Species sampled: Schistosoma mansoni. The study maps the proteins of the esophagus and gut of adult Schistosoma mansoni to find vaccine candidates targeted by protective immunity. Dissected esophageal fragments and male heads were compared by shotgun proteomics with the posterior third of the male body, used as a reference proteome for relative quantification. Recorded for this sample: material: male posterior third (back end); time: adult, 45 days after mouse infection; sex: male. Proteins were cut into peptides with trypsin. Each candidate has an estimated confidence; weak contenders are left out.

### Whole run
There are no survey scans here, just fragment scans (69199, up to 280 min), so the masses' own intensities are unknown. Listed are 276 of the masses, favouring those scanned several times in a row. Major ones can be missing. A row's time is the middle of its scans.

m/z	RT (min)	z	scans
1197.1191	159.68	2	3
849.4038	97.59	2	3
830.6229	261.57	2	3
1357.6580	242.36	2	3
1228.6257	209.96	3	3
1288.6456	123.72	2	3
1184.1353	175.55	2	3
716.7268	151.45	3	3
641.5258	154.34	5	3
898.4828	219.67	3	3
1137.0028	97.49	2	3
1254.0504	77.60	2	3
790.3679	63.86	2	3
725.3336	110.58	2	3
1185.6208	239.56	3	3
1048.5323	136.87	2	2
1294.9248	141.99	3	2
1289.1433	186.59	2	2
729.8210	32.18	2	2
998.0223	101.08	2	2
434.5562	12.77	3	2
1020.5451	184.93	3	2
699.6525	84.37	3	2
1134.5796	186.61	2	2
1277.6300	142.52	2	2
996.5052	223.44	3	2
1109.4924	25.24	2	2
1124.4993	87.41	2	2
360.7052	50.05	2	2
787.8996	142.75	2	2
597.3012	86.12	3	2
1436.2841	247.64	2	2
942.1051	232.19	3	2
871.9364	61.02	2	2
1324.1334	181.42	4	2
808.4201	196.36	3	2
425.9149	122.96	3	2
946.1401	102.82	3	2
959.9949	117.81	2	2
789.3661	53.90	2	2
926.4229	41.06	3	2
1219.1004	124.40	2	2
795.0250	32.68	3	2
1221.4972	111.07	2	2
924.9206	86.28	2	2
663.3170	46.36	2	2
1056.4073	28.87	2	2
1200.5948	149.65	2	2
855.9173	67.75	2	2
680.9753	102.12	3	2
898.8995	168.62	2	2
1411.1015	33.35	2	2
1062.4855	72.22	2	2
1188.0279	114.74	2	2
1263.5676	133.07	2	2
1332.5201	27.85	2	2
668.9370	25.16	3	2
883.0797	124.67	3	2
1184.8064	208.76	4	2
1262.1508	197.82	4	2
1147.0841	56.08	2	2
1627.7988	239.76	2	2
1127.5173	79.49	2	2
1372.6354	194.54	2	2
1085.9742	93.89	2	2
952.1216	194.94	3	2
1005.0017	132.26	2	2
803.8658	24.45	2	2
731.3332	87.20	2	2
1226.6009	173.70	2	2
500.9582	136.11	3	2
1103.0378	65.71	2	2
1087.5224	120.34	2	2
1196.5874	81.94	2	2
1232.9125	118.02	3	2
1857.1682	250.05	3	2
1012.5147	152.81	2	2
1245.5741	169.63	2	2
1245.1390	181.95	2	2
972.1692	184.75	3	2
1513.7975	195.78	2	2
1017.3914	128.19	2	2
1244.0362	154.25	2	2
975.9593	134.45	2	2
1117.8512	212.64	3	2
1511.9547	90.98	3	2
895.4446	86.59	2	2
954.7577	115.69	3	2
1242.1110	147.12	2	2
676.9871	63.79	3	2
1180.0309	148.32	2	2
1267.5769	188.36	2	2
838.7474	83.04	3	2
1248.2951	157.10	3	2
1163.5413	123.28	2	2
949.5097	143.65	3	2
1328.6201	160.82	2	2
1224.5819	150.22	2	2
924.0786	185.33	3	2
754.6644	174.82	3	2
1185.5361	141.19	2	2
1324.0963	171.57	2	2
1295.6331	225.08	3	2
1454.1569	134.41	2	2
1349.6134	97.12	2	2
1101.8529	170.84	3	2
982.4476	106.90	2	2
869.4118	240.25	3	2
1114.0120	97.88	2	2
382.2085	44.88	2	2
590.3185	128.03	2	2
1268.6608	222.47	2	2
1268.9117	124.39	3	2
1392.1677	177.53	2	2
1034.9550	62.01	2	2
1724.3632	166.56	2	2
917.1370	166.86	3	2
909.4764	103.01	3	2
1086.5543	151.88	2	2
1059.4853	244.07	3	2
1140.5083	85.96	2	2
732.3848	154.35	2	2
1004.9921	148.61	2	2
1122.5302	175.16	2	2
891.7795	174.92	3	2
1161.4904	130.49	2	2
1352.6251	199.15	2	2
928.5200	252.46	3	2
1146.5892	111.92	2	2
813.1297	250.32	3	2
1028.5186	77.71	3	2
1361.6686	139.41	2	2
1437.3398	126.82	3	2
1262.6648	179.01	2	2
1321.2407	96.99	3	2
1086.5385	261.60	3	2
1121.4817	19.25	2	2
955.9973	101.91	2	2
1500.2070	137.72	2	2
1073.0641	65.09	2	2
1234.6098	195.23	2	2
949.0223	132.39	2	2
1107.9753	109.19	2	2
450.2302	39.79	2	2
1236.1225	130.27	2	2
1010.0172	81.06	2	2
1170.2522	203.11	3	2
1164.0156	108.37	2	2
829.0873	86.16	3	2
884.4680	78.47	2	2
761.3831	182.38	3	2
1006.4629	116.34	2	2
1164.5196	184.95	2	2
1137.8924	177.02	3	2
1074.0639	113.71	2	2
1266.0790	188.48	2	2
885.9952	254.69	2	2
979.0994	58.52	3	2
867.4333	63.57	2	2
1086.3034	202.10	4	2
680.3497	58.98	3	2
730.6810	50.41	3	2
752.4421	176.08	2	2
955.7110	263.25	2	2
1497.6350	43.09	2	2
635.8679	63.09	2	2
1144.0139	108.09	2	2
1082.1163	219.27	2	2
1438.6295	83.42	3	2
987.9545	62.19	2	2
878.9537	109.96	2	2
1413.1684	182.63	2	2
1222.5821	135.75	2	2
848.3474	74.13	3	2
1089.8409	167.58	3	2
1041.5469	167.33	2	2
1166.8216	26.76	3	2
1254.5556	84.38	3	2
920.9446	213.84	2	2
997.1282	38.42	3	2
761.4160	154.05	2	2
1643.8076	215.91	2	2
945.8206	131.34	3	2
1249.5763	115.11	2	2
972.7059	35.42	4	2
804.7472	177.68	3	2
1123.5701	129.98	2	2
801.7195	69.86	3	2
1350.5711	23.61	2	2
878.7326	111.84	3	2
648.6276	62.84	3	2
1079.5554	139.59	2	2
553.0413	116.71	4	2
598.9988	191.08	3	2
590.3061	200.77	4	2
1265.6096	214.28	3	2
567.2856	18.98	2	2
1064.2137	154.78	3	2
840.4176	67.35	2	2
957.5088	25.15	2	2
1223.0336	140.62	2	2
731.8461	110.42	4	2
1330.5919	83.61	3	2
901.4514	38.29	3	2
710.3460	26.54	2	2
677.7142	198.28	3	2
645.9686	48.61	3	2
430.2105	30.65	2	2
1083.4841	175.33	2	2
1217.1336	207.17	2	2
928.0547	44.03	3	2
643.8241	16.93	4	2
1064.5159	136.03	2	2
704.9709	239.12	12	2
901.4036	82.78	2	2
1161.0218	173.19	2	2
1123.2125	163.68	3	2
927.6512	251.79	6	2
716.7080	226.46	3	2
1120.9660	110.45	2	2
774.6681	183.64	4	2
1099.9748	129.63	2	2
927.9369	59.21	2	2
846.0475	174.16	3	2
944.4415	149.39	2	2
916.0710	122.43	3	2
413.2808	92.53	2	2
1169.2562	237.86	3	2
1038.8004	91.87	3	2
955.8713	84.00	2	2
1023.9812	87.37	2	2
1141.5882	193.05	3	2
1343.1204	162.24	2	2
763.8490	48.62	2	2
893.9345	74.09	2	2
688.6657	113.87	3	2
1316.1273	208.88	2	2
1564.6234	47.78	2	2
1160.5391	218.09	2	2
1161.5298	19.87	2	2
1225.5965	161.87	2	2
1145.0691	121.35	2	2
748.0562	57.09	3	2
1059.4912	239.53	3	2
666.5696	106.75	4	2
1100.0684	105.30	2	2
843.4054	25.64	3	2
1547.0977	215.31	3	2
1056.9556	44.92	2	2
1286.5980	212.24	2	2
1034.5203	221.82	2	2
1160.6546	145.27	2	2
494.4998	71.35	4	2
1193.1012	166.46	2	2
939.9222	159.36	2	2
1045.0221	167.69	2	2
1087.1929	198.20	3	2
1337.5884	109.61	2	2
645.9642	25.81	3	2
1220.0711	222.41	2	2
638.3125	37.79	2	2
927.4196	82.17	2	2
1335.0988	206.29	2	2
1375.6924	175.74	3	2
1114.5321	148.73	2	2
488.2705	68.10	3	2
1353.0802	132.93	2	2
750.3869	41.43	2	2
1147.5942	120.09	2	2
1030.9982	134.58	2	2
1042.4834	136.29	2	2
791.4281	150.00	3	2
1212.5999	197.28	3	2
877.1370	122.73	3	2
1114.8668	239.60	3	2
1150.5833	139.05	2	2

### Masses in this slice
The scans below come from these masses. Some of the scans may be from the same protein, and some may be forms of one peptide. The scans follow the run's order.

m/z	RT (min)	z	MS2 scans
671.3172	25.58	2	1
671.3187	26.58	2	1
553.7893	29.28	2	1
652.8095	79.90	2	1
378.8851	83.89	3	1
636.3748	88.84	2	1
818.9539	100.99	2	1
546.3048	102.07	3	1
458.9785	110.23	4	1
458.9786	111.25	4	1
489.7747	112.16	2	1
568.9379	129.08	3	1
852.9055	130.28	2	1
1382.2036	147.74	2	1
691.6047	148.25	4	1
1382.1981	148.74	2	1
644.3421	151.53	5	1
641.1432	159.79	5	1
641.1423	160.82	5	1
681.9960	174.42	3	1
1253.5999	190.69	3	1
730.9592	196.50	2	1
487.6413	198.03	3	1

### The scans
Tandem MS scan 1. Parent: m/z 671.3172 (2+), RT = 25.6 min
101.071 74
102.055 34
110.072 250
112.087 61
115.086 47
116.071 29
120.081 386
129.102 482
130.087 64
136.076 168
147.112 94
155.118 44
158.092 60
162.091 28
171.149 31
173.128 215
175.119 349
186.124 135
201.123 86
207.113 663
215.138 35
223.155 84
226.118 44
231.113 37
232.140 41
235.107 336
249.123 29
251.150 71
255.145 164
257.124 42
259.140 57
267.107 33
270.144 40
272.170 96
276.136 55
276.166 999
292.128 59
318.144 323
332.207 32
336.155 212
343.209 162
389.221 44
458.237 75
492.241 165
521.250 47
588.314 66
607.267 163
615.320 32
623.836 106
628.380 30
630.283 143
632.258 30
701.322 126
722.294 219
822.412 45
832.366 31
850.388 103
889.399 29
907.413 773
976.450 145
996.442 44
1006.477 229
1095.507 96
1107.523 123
Proposed sequence: SFTVGKN[Deamidated]DTDTR, 0.99
Explained peaks:
imm(R-NH3)	112.087
imm(F)	120.081
y1-NH3	158.092
int TV-CO	173.128
y1	175.119
int GK	186.124
int TV	201.123
a2	207.113
int FT-H2O	231.113
b2	235.107
int FT	249.123
y2-NH3	259.140
y2	276.166
b3-H2O	318.144
b3	336.155
b5	492.241
y5	607.267
y6	722.294
b8	850.388
y8-H2O	889.399
y8	907.413
y9	1006.477
y10	1107.523

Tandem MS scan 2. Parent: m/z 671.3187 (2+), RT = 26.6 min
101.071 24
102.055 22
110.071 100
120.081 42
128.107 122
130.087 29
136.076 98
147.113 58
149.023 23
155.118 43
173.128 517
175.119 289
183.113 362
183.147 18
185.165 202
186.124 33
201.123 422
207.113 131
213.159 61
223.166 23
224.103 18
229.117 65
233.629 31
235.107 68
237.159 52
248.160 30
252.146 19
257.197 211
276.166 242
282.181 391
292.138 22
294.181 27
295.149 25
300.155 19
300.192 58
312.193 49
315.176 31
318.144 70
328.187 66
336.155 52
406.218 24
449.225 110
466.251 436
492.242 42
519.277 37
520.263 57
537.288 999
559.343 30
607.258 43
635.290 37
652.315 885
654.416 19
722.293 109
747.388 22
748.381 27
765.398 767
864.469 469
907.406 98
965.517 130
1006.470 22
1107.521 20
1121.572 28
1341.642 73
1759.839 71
The same precursor as scan 1. Recurring here: that scan's b5, y1, y2, y5, y6, y8, y9 and y10.
Proposed sequence: SFTVGKN[Deamidated]DTDTR, 0.85
Explained peaks:
imm(F)	120.081
y1	175.119
a2	207.113
b2	235.107
y2	276.166
b3-H2O	318.144
b3	336.155
b5	492.242
y5	607.258
y6	722.293
y8	907.406
y9	1006.470
y10	1107.521

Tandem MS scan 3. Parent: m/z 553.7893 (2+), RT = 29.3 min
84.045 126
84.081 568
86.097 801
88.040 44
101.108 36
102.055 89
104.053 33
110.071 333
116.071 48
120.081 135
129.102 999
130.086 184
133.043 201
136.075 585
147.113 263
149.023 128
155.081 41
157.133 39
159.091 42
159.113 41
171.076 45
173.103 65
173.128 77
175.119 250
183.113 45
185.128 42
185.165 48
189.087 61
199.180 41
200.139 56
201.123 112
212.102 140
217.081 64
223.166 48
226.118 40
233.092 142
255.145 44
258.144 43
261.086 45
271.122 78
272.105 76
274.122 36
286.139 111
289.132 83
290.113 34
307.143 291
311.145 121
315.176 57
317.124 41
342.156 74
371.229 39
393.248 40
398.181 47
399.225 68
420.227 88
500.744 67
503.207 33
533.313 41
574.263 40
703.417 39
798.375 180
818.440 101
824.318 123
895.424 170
Proposed sequence: C[Carbamidomethyl]KN[Deamidated]GILLC[Carbamidomethyl]K, 0.99
Explained peaks:
imm(K-NH3)	84.081
imm(L/I)	86.097
imm(K)	101.108
y1-H2O	129.102
y1-NH3	130.086
a1	133.043
y1	147.113
b2-H2O	271.122
b2-NH3	272.105
int N[Deamidated]GI	286.139
b2	289.132
y2-NH3	290.113
y2	307.143
int N[Deamidated]GIL	399.225
y3	420.227
y4	533.313
b5	574.263
y6	703.417
y7	818.440

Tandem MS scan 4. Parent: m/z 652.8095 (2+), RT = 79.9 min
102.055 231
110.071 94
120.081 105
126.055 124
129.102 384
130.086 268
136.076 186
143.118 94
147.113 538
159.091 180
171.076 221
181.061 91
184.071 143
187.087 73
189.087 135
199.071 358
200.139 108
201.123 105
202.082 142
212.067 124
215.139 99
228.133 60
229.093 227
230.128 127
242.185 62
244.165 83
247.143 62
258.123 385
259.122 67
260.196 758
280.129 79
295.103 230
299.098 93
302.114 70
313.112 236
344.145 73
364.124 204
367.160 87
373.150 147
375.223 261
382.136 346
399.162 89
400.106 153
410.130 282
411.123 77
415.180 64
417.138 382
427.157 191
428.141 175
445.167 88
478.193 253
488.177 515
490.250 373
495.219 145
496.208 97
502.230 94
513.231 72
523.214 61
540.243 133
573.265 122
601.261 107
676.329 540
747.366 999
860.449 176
Proposed sequence: ESNNIAWDDIK, 0.99
Explained peaks:
a1	102.055
y1-H2O	129.102
y1-NH3	130.086
y1	147.113
imm(W)	159.091
int SN-H2O	184.071
a2	189.087
b2-H2O	199.071
int NI-CO	200.139
int SN	202.082
int NI	228.133
int NN	229.093
int AW-CO	230.128
y2-H2O	242.185
int AW	258.123
y2	260.196
int WD	302.114
b3-H2O	313.112
int DDI	344.145
int AWD	373.150
y3	375.223
int WDD	417.138
b4-H2O	427.157
b4-NH3	428.141
b4	445.167
int AWDD	488.177
y4	490.250
b5-H2O	540.243
y5	676.329
y6	747.366
y7	860.449

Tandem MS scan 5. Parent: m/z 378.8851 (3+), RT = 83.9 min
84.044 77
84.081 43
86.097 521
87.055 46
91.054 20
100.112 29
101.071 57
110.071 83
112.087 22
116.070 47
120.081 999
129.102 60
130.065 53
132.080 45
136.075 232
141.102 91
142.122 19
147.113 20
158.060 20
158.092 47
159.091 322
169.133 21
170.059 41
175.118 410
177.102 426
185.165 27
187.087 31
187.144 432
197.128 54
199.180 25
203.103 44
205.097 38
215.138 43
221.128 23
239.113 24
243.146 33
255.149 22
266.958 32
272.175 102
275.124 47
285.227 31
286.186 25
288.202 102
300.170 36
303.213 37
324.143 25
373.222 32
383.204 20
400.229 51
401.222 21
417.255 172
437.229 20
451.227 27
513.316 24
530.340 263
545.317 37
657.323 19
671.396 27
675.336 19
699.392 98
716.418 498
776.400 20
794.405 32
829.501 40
Proposed sequence: GFTLWINKR, 0.99
Explained peaks:
imm(K-NH3)	84.081
imm(L/I)	86.097
imm(N)	87.055
imm(R-NH3)	112.087
imm(F)	120.081
y1-NH3	158.092
imm(W)	159.091
y1	175.118
a2	177.102
b2-H2O	187.087
int TL-CO	187.144
int TL-H2O	197.128
b2	205.097
int TL	215.138
int NK	243.146
int LW-CO	272.175
y2-NH3	286.186
int LW	300.170
y2	303.213
y3-NH3	400.229
y3	417.255
y4-NH3	513.316
y4	530.340
y5-NH3	699.392
y5	716.418
y6	829.501

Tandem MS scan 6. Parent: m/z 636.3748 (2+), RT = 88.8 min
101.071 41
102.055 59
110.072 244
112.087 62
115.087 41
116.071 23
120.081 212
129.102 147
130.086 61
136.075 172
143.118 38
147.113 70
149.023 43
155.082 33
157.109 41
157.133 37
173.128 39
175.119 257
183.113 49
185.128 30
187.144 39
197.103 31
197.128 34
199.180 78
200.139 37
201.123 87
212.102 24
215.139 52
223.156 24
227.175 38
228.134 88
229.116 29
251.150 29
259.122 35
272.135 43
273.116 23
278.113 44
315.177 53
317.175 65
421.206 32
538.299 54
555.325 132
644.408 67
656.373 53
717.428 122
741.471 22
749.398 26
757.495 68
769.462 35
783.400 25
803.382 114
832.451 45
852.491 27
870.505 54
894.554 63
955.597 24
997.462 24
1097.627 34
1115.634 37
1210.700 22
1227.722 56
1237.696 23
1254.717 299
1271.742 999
Proposed sequence: RGLIDTITLNR, 0.99
Explained peaks:
imm(R-NH3)	112.087
y1-H2O	157.109
y1	175.119
b2-NH3	197.103
y2-NH3	272.135
b5-NH3	538.299
b5	555.325
b6	656.373
y6	717.428
b7	769.462
y7	832.451
b8-H2O	852.491
b8	870.505
b10	1097.627
y10	1115.634
precursor	1271.742

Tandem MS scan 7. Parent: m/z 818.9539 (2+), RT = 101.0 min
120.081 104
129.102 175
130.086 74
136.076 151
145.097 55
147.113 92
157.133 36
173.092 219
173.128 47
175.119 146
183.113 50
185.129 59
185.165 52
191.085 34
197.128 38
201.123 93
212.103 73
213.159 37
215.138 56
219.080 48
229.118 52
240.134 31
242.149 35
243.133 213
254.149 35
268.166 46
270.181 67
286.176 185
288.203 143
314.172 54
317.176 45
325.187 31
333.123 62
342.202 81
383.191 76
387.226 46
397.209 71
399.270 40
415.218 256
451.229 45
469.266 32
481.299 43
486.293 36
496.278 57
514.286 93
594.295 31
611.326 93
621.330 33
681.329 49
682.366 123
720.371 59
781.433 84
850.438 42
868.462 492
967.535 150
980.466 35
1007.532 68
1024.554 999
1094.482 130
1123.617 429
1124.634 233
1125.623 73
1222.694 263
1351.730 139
Proposed sequence: TALEVVGVSVAGHEIR, 0.99
Explained peaks:
a2	145.097
int AL-CO	157.133
b2	173.092
y1	175.119
int AL	185.129
int EV-CO	201.123
int LE-CO	215.138
int EV	229.118
int LE	243.133
b3-H2O	268.166
b3	286.176
y2	288.203
int ALE	314.172
int LEV	342.202
a4	387.226
b4-H2O	397.209
b4	415.218
a5	486.293
b5-H2O	496.278
b5	514.286
y5-NH3	594.295
y5	611.326
y6	682.366
y7	781.433
y8	868.462
y9	967.535
y10-NH3	1007.532
y10	1024.554
y11	1123.617
y12	1222.694
y13	1351.730

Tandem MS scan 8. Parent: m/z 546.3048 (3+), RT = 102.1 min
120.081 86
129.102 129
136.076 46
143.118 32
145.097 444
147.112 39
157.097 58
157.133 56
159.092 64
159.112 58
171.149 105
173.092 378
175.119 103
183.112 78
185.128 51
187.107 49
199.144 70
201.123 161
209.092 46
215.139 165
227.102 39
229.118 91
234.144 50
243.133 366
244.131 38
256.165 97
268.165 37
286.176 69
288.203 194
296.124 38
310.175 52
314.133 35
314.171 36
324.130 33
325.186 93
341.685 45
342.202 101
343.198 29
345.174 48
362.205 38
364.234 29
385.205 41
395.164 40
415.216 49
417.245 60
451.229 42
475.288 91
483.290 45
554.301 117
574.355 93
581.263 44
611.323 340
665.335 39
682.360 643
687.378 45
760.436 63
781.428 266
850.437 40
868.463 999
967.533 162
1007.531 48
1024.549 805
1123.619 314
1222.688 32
The same neutral mass as scan 7, at another charge. The peaks in common include that scan's y5, y6, y7, y8, y9, y10, y11 and y12.
Proposed sequence: TALEVVGVSVAGHEIR, 0.99
Explained peaks:
int VG-CO	129.102
a2	145.097
int VG	157.097
int AL-CO	157.133
int VS-CO	159.112
int VV-CO	171.149
b2	173.092
y1	175.119
int AL	185.128
int VS	187.107
int VV	199.144
int EV-CO	201.123
int LE-CO	215.139
int EV	229.118
int LE	243.133
int VVG	256.165
b3-H2O	268.165
b3	286.176
y2	288.203
int ALE	314.171
int GHE	324.130
y6²⁺	341.685
int LEV	342.202
int VGVS	343.198
int EVVG	385.205
int AGHE	395.164
b4	415.216
y3	417.245
y4	554.301
y5	611.323
y6-NH3	665.335
y6	682.360
y7	781.428
y8	868.463
y9	967.533
y10-NH3	1007.531
y10	1024.549
y11	1123.619
y12	1222.688

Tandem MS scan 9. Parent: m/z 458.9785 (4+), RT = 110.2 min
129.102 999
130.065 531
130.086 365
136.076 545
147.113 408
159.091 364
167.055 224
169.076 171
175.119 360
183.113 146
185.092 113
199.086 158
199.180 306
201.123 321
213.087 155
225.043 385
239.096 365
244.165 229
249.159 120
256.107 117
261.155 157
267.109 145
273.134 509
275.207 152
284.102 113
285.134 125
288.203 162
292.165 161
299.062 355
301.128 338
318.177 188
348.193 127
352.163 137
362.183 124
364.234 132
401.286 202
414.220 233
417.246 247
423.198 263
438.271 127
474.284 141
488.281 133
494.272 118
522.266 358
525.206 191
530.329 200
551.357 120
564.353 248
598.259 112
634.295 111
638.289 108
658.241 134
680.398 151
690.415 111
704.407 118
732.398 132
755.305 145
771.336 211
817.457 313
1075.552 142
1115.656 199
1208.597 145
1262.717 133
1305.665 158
Proposed sequence: NWLNPDEFHELYKK, 0.99
Explained peaks:
y1-H2O	129.102
y1-NH3	130.086
imm(Y)	136.076
y1	147.113
imm(W)	159.091
a2	273.134
y2	275.207
b2-NH3	284.102
b2	301.128
b3	414.220
y3	438.271
y4	551.357
y5	680.398
b12-NH3²⁺	771.336
y6	817.457
y8-H2O	1075.552
y9	1208.597
y10	1305.665

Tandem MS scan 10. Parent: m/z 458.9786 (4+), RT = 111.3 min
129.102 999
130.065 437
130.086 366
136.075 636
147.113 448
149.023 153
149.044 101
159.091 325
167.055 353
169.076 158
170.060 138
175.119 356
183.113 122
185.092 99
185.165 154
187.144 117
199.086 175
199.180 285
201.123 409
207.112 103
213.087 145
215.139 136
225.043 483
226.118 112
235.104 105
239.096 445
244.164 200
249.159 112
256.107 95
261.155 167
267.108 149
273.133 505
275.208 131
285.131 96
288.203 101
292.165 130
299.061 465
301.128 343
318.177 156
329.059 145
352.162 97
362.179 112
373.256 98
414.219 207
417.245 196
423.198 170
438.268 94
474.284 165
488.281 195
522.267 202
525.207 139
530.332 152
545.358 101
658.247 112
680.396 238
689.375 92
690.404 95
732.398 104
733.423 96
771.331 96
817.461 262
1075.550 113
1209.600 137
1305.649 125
Same precursor as scan 9. Recurring here: that scan's b2, b3, y1, y2, y3, y5, y6 and y10.
Proposed sequence: NWLNPDEFHELYKK, 0.99
Explained peaks:
y1-H2O	129.102
y1-NH3	130.086
imm(Y)	136.075
y1	147.113
imm(W)	159.091
a2	273.133
y2	275.208
b2	301.128
b3	414.219
y3	438.268
y5	680.396
b12-NH3²⁺	771.331
y6	817.461
y8-H2O	1075.550
y10	1305.649

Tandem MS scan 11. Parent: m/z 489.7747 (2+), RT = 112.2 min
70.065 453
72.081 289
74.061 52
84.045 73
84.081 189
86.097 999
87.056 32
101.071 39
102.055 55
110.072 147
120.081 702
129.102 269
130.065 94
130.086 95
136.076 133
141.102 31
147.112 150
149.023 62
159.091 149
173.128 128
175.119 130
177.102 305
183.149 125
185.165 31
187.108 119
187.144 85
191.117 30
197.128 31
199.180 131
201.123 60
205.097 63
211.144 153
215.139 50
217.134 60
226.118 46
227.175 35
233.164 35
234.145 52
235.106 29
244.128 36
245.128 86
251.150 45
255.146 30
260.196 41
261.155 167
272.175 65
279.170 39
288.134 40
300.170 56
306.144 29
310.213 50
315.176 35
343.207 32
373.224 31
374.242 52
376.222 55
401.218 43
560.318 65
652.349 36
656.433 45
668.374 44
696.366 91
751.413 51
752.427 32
Relative to scan 5, this peptide measures about 156.10 Da lighter. The peaks in common include scan 5's b2. Moved by the same mass: that scan's y2 to 147.112 (y1 here), y3 to 261.155 (y2 here), y4 to 374.242 (y3 here), y5 to 560.318 (y4 here).
Proposed sequence: GFTLWINK, 0.99
Explained peaks:
imm(T)	74.061
imm(K-NH3)	84.081
imm(L/I)	86.097
imm(N)	87.056
imm(F)	120.081
y1-H2O	129.102
y1-NH3	130.086
y1	147.112
imm(W)	159.091
a2	177.102
int TL-CO	187.144
int TL-H2O	197.128
b2	205.097
int TL	215.139
y2-NH3	244.128
y2	261.155
int LW-CO	272.175
b3-H2O	288.134
int LW	300.170
b3	306.144
y3	374.242
b4-H2O	401.218
y4	560.318

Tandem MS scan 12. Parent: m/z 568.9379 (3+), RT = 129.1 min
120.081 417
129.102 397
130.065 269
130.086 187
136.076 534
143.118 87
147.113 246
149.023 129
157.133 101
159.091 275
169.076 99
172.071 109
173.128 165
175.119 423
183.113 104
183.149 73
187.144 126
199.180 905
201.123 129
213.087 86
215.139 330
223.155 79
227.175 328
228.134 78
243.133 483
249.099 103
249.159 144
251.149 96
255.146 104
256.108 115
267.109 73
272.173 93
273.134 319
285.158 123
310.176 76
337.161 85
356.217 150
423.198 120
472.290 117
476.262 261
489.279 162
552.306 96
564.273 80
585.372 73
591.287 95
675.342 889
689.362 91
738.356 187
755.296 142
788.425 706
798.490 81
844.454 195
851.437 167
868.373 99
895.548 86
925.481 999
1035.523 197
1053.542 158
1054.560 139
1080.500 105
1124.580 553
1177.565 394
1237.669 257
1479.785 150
Compared with scan 9, this peptide measures about 128.09 Da lighter. Shared peaks include scan 9's y1. Moved by the same mass: that scan's y3 to 310.176 (y2 here), y5 to 552.306 (y4 here), y6 to 689.362 (y5 here), y9 to 1080.500 (y8 here).
Proposed sequence: NWLNPDEFHELYK, 0.98
Explained peaks:
imm(F)	120.081
y1-H2O	129.102
y1-NH3	130.086
imm(Y)	136.076
y1	147.113
imm(W)	159.091
a2	273.134
y2	310.176
y4	552.306
y5	689.362
y8	1080.500
Likely interfering peptide: LILEIAQHLGENTVR/3 at m/z 569.32, with y1 175.119, b2 227.175, y4 489.279, y6 675.342, y7 788.425, y8 925.481, y9 1053.542, y10 1124.580, y11 1237.669, y13 1479.785

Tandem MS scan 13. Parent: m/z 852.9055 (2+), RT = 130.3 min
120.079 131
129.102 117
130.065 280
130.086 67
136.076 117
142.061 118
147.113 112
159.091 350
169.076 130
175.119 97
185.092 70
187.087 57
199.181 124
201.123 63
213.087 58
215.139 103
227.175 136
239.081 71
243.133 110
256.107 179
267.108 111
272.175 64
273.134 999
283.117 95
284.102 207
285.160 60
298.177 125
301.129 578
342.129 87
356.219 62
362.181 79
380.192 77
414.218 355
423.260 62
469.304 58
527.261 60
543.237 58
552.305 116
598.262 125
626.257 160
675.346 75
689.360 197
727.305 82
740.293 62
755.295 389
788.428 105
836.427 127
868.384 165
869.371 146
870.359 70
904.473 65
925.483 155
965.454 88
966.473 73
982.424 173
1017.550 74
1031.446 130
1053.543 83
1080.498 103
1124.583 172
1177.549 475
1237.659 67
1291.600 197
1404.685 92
Same neutral mass as scan 12, at another charge. The peaks in common include that scan's y1, y4, y5 and y8.
Proposed sequence: NWLNPDEFHELYK, 0.99
Explained peaks:
imm(F)	120.079
y1-H2O	129.102
y1-NH3	130.086
imm(Y)	136.076
y1	147.113
imm(W)	159.091
int PD-CO	185.092
int PD	213.087
int EL-CO	215.139
int EL	243.133
int HE	267.108
a2	273.134
b2-H2O	283.117
b2-NH3	284.102
b2	301.129
int PDE	342.129
int HEL-H2O	362.181
int HEL	380.192
b3	414.218
y3	423.260
int FHEL	527.261
y4	552.305
int PDEFH	626.257
y5	689.360
int PDEFHE	755.295
y6	836.427
b7	869.371
y7	965.454
y8	1080.498
y9	1177.549
y10	1291.600
y11	1404.685

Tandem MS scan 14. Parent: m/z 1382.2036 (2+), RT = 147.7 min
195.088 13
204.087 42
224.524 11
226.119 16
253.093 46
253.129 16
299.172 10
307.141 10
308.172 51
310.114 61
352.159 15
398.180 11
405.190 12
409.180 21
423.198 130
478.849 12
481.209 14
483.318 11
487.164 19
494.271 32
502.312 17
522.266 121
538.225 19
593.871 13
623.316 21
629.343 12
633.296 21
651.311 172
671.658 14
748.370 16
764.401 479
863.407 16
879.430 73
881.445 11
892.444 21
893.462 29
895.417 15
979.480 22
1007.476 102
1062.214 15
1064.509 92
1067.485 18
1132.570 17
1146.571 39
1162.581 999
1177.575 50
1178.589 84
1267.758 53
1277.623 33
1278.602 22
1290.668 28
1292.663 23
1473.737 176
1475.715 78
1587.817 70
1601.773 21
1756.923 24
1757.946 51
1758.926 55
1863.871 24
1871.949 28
Proposed sequence: LGHDVELQDGILPVDPSVDGQLYQR, 0.99
Explained peaks:
int GH	195.088
int HD	253.093
int GQL	299.172
b3	308.172
int GHD	310.114
int HDV	352.159
b4-H2O	405.190
int GHDV	409.180
b4	423.198
a5	494.271
b5	522.266
a6	623.316
b6-H2O	633.296
b6	651.311
b7	764.401
y7	879.430
b8	892.444
b17²⁺	893.462
a9	979.480
b9	1007.476
b10	1064.509
y10	1162.581
b11	1177.575
y11	1277.623
b12	1290.668
y13	1473.737
y16	1756.923
y17	1871.949

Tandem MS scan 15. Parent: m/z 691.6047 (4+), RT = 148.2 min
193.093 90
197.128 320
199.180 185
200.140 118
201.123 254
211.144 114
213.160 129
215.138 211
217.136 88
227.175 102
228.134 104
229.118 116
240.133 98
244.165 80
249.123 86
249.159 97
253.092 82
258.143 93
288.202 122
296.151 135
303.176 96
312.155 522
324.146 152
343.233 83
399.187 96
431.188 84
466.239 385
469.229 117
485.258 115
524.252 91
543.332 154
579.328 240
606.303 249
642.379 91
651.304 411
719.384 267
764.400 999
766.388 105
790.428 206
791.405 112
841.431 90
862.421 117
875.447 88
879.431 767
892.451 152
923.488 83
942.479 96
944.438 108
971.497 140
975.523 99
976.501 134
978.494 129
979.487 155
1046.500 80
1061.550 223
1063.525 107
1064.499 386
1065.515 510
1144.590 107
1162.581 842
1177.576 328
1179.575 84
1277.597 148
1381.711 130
Same neutral mass as scan 14, in a different charge state. Recurring here: scan 14's b6, b7, b8, b10, b11, y7, y10 and y11.
Proposed sequence: LGHDVELQDGILPVDPSVDGQLYQR, 0.99
Explained peaks:
int PV	197.128
int IL-CO	199.180
int VE-CO	201.123
int LP	211.144
int IL	227.175
int VE	229.118
int HD	253.092
y2	303.176
int PVD	312.155
int VDPS	399.187
y3	466.239
y4	579.328
b6	651.304
b7	764.400
b16-NH3²⁺	841.431
y7	879.431
b8	892.451
y8	978.494
b10-H2O	1046.500
b10	1064.499
y9	1065.515
y10-H2O	1144.590
y10	1162.581
b11	1177.576
y11	1277.597

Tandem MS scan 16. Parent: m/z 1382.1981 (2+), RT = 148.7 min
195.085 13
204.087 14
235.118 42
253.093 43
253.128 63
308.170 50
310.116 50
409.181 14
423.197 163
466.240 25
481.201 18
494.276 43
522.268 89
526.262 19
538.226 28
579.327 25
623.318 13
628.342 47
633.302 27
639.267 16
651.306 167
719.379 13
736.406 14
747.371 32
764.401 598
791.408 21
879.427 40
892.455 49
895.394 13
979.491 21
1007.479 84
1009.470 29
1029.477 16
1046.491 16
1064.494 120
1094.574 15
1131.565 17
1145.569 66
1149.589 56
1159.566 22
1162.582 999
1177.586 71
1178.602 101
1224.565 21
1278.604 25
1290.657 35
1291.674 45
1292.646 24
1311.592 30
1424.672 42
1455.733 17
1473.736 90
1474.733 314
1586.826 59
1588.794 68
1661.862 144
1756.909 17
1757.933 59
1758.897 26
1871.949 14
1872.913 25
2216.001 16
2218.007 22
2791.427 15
The same neutral mass as scan 15, in a different charge state and at about the same time. Recurring here: scan 15's b7, b8, b10, b11, y3, y4, y7 and y10.
Proposed sequence: LGHDVELQDGILPVDPSVDGQLYQR, 0.99
Explained peaks:
int HD	253.093
b3	308.170
int GHD	310.116
int GHDV	409.181
b4	423.197
y3	466.240
int HDVE	481.201
a5	494.276
b5	522.268
y4	579.327
a6	623.318
b6-H2O	633.302
b6	651.306
y6-NH3	747.371
b7	764.401
y7	879.427
b8	892.455
b9	1007.479
b10-H2O	1046.491
b10	1064.494
y10-NH3	1145.569
b22²⁺	1149.589
b11-H2O	1159.566
y10	1162.582
b11	1177.586
b12	1290.657
y13-H2O	1455.733
y13	1473.736
y14	1586.826
y16	1756.909
y17	1871.949

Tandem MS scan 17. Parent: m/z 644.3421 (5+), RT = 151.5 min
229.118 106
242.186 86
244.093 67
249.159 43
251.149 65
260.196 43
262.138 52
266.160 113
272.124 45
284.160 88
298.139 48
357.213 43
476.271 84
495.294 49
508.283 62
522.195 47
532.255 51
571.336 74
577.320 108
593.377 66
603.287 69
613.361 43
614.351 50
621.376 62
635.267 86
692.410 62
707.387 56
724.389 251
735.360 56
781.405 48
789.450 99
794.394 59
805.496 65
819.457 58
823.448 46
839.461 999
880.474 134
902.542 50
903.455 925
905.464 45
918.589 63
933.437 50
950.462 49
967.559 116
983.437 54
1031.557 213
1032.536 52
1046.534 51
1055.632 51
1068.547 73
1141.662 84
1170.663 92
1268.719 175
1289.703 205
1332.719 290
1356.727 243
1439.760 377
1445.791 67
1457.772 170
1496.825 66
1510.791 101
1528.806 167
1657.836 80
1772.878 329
Proposed sequence: HKELIALLHDGETAEDLSTLKPEELLM[Oxidation]R, 0.99
Explained peaks:
int DL	229.118
int LK	242.186
int LH	251.149
b2	266.160
b4	508.283
b10-NH3²⁺	577.320
a5	593.377
b11²⁺	614.351
b5	621.376
b6	692.410
b7	805.496
y7-CH4SO	839.461
y7	903.455
b8	918.589
y8-CH4SO	967.559
y8	1031.557
b9	1055.632
b10	1170.663
y11-CH4SO	1268.719
y11	1332.719
b12	1356.727
b13-H2O	1439.760
y12	1445.791
b13	1457.772
y13-CH4SO	1496.825
b14-H2O	1510.791
b14	1528.806
b15	1657.836
b16	1772.878

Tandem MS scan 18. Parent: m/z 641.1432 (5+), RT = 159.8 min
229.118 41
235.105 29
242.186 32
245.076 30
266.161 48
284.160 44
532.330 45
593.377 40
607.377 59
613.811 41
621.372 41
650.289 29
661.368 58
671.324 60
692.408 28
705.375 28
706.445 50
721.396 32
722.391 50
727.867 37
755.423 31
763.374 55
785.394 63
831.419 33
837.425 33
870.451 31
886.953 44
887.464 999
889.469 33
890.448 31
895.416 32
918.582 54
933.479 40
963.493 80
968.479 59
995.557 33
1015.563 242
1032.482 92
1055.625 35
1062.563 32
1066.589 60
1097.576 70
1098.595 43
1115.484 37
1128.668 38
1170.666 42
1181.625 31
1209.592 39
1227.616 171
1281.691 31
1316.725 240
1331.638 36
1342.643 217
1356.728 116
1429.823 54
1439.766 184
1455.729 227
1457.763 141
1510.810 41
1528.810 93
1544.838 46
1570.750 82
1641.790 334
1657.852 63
Compared with scan 17, the neutral mass is about 15.99 Da lighter. The peaks in common include that scan's b6, b8, b9, b10, b12, b13, b14 and b15. Shifted by that mass: that scan's y7 to 887.464, y8 to 1015.563, y11 to 1316.725, y12 to 1429.823.
Proposed sequence: HKELIALLHDGETAEDLSTLKPEELLMR, 0.99
Explained peaks:
int DL	229.118
int LK	242.186
int ED	245.076
b2	266.161
y4	532.330
a5	593.377
b5	621.372
y5	661.368
b6	692.408
y22³⁺	837.425
y7-NH3	870.451
b16²⁺	886.953
y7	887.464
b8	918.582
y8	1015.563
b9	1055.625
b10	1170.666
y11	1316.725
b12	1356.728
y12	1429.823
b13-H2O	1439.766
b13	1457.763
b14-H2O	1510.810
b14	1528.810
y13	1544.838
b15	1657.852

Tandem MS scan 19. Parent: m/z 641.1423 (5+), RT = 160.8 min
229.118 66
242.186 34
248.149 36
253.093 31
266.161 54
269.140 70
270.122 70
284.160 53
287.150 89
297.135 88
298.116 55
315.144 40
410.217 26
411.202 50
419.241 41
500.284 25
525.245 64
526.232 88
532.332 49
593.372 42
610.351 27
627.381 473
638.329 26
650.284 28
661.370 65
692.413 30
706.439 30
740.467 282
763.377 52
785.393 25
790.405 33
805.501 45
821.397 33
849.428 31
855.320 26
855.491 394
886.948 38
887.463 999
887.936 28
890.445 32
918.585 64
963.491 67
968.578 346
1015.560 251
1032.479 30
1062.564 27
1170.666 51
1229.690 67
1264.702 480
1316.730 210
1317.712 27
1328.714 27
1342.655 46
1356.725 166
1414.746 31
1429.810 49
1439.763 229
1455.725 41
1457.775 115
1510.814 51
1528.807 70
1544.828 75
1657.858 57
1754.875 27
The same precursor as scan 18. The peaks in common include that scan's b16²⁺, y4, y5, y7, y8, y11, y12 and y13.
Proposed sequence: HKELIALLHDGETAEDLSTLKPEELLMR, 0.99
Explained peaks:
int DL	229.118
int LK	242.186
b2-H2O	248.149
int HD	253.093
b2	266.161
y3	419.241
y4	532.332
y5	661.370
b6	692.413
y6	790.405
b7	805.501
b16²⁺	886.948
y7	887.463
b8	918.585
y8	1015.560
b10	1170.666
y10	1229.690
y11	1316.730
b12	1356.725
y12	1429.810
b13-H2O	1439.763
b13	1457.775
b14-H2O	1510.814
b14	1528.807
y13	1544.828
b15	1657.858
b16-H2O	1754.875

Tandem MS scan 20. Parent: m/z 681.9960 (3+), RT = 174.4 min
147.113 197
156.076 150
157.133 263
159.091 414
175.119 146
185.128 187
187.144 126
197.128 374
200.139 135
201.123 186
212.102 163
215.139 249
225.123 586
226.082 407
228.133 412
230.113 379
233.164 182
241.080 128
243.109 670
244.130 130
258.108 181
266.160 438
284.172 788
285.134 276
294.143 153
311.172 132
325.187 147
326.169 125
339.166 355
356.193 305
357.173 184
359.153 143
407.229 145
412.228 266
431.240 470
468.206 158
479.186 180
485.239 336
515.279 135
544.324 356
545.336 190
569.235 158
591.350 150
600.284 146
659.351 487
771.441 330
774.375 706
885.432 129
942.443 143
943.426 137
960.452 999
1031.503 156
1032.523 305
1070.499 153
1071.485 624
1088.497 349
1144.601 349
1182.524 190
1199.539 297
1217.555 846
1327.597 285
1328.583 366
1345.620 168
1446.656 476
Proposed sequence: [Acetyl]-SINQLTQEQWDDLFHK, 0.99
Explained peaks:
y1	147.113
imm(W)	159.091
int IN-CO	200.139
int TQ-H2O	212.102
a2	215.139
b2-H2O	225.123
int IN	228.133
int TQ	230.113
int NQ	243.109
int QE	258.108
y2-H2O	266.160
y2	284.172
int FH	285.134
b3-H2O	339.166
int INQ	356.193
b3	357.173
int TQE	359.153
y3	431.240
b4-NH3	468.206
b4	485.239
y4	544.324
y9-H2O²⁺	600.284
y5	659.351
y6	774.375
y7-H2O	942.443
y7-NH3	943.426
y7	960.452
y8-H2O	1070.499
y8-NH3	1071.485
y9-H2O	1199.539
y9	1217.555
y10-H2O	1327.597
y10-NH3	1328.583
y10	1345.620
y11	1446.656

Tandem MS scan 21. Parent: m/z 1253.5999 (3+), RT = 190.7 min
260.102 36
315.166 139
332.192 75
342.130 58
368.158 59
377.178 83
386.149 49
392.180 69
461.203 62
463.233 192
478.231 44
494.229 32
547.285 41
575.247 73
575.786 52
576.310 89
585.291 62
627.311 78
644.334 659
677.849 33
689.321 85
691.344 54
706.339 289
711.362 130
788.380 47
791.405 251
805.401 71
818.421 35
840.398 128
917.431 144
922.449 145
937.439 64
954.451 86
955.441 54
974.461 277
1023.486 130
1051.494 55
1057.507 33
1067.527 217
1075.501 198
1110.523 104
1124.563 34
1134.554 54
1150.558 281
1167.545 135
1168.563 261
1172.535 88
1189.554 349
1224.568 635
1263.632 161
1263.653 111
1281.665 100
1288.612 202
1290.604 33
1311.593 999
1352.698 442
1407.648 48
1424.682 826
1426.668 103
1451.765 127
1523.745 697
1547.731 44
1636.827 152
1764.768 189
Proposed sequence: NVFNVHENLTLAVNSAASIGC[Carbamidomethyl]C[Carbamidomethyl]VVNTGPEDIMQGK, 0.99
Explained peaks:
y3-NH3	315.166
y3	332.192
int PED	342.130
y4	463.233
b10-H2O²⁺	575.786
y5	576.310
y6	691.344
b6	711.362
b15-NH3²⁺	818.421
b7	840.398
y8	917.431
b8	954.451
y9	974.461
y10-H2O	1057.507
b9	1067.527
y10	1075.501
b10-H2O	1150.558
b10	1168.563
y11-NH3	1172.535
y11	1189.554
b11-H2O	1263.653
b11	1281.665
y12	1288.612
b12	1352.698
b13	1451.765
y14	1547.731
y16	1764.768

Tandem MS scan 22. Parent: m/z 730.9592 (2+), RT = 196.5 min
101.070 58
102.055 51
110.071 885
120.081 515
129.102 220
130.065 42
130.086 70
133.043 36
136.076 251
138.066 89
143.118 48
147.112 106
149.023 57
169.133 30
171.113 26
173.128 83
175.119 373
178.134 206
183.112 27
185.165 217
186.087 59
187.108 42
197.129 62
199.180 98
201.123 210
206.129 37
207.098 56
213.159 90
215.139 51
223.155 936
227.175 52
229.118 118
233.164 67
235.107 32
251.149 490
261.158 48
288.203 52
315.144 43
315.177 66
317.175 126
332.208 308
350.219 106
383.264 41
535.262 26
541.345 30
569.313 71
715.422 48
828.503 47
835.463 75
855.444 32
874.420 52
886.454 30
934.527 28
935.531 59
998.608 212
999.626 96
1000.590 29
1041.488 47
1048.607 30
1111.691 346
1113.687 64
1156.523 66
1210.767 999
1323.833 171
Proposed sequence: HIVLGLIWQLIR, 0.99
Explained peaks:
imm(Q)	101.070
imm(H)	110.071
int LG-CO	143.118
int LG	171.113
y1	175.119
int IV-CO	185.165
int LI-CO	199.180
int IV	213.159
a2	223.155
int LI	227.175
b2	251.149
y2	288.203
int WQ	315.144
b3-H2O	332.208
b3	350.219
int IVLG	383.264
y5	715.422
y6	828.503
y8	998.608
y9	1111.691
y10	1210.767
y11	1323.833

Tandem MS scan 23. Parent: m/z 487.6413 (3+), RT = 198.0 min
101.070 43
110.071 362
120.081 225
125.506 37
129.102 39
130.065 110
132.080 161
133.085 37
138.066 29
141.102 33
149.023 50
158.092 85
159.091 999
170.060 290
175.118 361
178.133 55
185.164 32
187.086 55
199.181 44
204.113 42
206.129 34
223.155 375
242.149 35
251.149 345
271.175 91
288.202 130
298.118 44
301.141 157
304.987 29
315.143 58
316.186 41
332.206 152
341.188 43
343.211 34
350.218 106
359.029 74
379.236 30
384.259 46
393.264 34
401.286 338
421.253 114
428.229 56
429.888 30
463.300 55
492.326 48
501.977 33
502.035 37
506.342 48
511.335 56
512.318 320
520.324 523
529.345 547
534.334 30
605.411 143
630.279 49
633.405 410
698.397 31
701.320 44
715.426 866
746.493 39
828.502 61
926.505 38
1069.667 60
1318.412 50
Same neutral mass as scan 22, in a different charge state, but 2 min later. Recurring here: scan 22's b2, b3, y1, y2, y5 and y6.
Proposed sequence: HIVLGLIWQLIR, 0.99
Explained peaks:
imm(Q)	101.070
imm(H)	110.071
y1-NH3	158.092
imm(W)	159.091
y1	175.118
a2	223.155
int QL	242.149
b2	251.149
y2-NH3	271.175
y2	288.202
int WQ	315.143
b3-H2O	332.206
b3	350.218
y3-NH3	384.259
y3	401.286
int IWQ	428.229
b4	463.300
a5	492.326
y4-H2O	511.335
y4-NH3	512.318
b5	520.324
y4	529.345
a6	605.411
b6	633.405
y5-NH3	698.397
y5	715.426
b7	746.493
y6	828.502

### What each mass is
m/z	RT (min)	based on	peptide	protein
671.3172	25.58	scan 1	SFTVGKN[Deamidated]DTDTR	Fimbrin, putative (A0A3Q0KEJ8)
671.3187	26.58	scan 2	SFTVGKN[Deamidated]DTDTR	Fimbrin, putative (A0A3Q0KEJ8)
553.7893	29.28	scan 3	C[Carbamidomethyl]KN[Deamidated]GILLC[Carbamidomethyl]K	Fimbrin, putative (A0A3Q0KEJ8)
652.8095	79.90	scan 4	ESNNIAWDDIK	Fimbrin, putative (A0A3Q0KEJ8)
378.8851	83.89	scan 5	GFTLWINKR	Fimbrin, putative (A0A3Q0KEJ8)
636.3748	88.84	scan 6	RGLIDTITLNR	Fimbrin, putative (A0A3Q0KEJ8)
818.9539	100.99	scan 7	TALEVVGVSVAGHEIR	Fimbrin, putative (A0A3Q0KEJ8)
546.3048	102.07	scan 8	TALEVVGVSVAGHEIR	Fimbrin, putative (A0A3Q0KEJ8)
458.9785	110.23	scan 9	NWLNPDEFHELYKK	Fimbrin, putative (A0A3Q0KEJ8)
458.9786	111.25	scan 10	NWLNPDEFHELYKK	Fimbrin, putative (A0A3Q0KEJ8)
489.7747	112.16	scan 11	GFTLWINK	Fimbrin, putative (A0A3Q0KEJ8)
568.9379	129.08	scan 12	NWLNPDEFHELYK	Fimbrin, putative (A0A3Q0KEJ8)
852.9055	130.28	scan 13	NWLNPDEFHELYK	Fimbrin, putative (A0A3Q0KEJ8)
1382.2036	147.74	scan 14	LGHDVELQDGILPVDPSVDGQLYQR	Fimbrin, putative (A0A3Q0KEJ8)
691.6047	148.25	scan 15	LGHDVELQDGILPVDPSVDGQLYQR	Fimbrin, putative (A0A3Q0KEJ8)
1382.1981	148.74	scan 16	LGHDVELQDGILPVDPSVDGQLYQR	Fimbrin, putative (A0A3Q0KEJ8)
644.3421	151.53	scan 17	HKELIALLHDGETAEDLSTLKPEELLM[Oxidation]R	Fimbrin, putative (A0A3Q0KEJ8)
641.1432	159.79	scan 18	HKELIALLHDGETAEDLSTLKPEELLMR	Fimbrin, putative (A0A3Q0KEJ8)
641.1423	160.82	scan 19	HKELIALLHDGETAEDLSTLKPEELLMR	Fimbrin, putative (A0A3Q0KEJ8)
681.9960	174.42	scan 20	[Acetyl]-SINQLTQEQWDDLFHK	Fimbrin, putative (A0A3Q0KEJ8)
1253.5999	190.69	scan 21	NVFNVHENLTLAVNSAASIGC[Carbamidomethyl]C[Carbamidomethyl]VVNTGPEDIMQGK	Fimbrin, putative (A0A3Q0KEJ8)
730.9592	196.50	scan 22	HIVLGLIWQLIR	Fimbrin, putative (A0A3Q0KEJ8)
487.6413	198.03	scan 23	HIVLGLIWQLIR	Fimbrin, putative (A0A3Q0KEJ8)

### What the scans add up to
- Scans 1, 2, 3, 4, 5, 6, 7, 8, 9, 10, 11, 12, 13, 14, 15, 16, 17, 18, 19, 20, 21, 22 and 23: 14 peptides of Fimbrin, putative (A0A3Q0KEJ8). These scans cover residues 2-17, 23-49, 57-70, 95-106, 116-158, 181-215 and 217-267 of its 651 residues.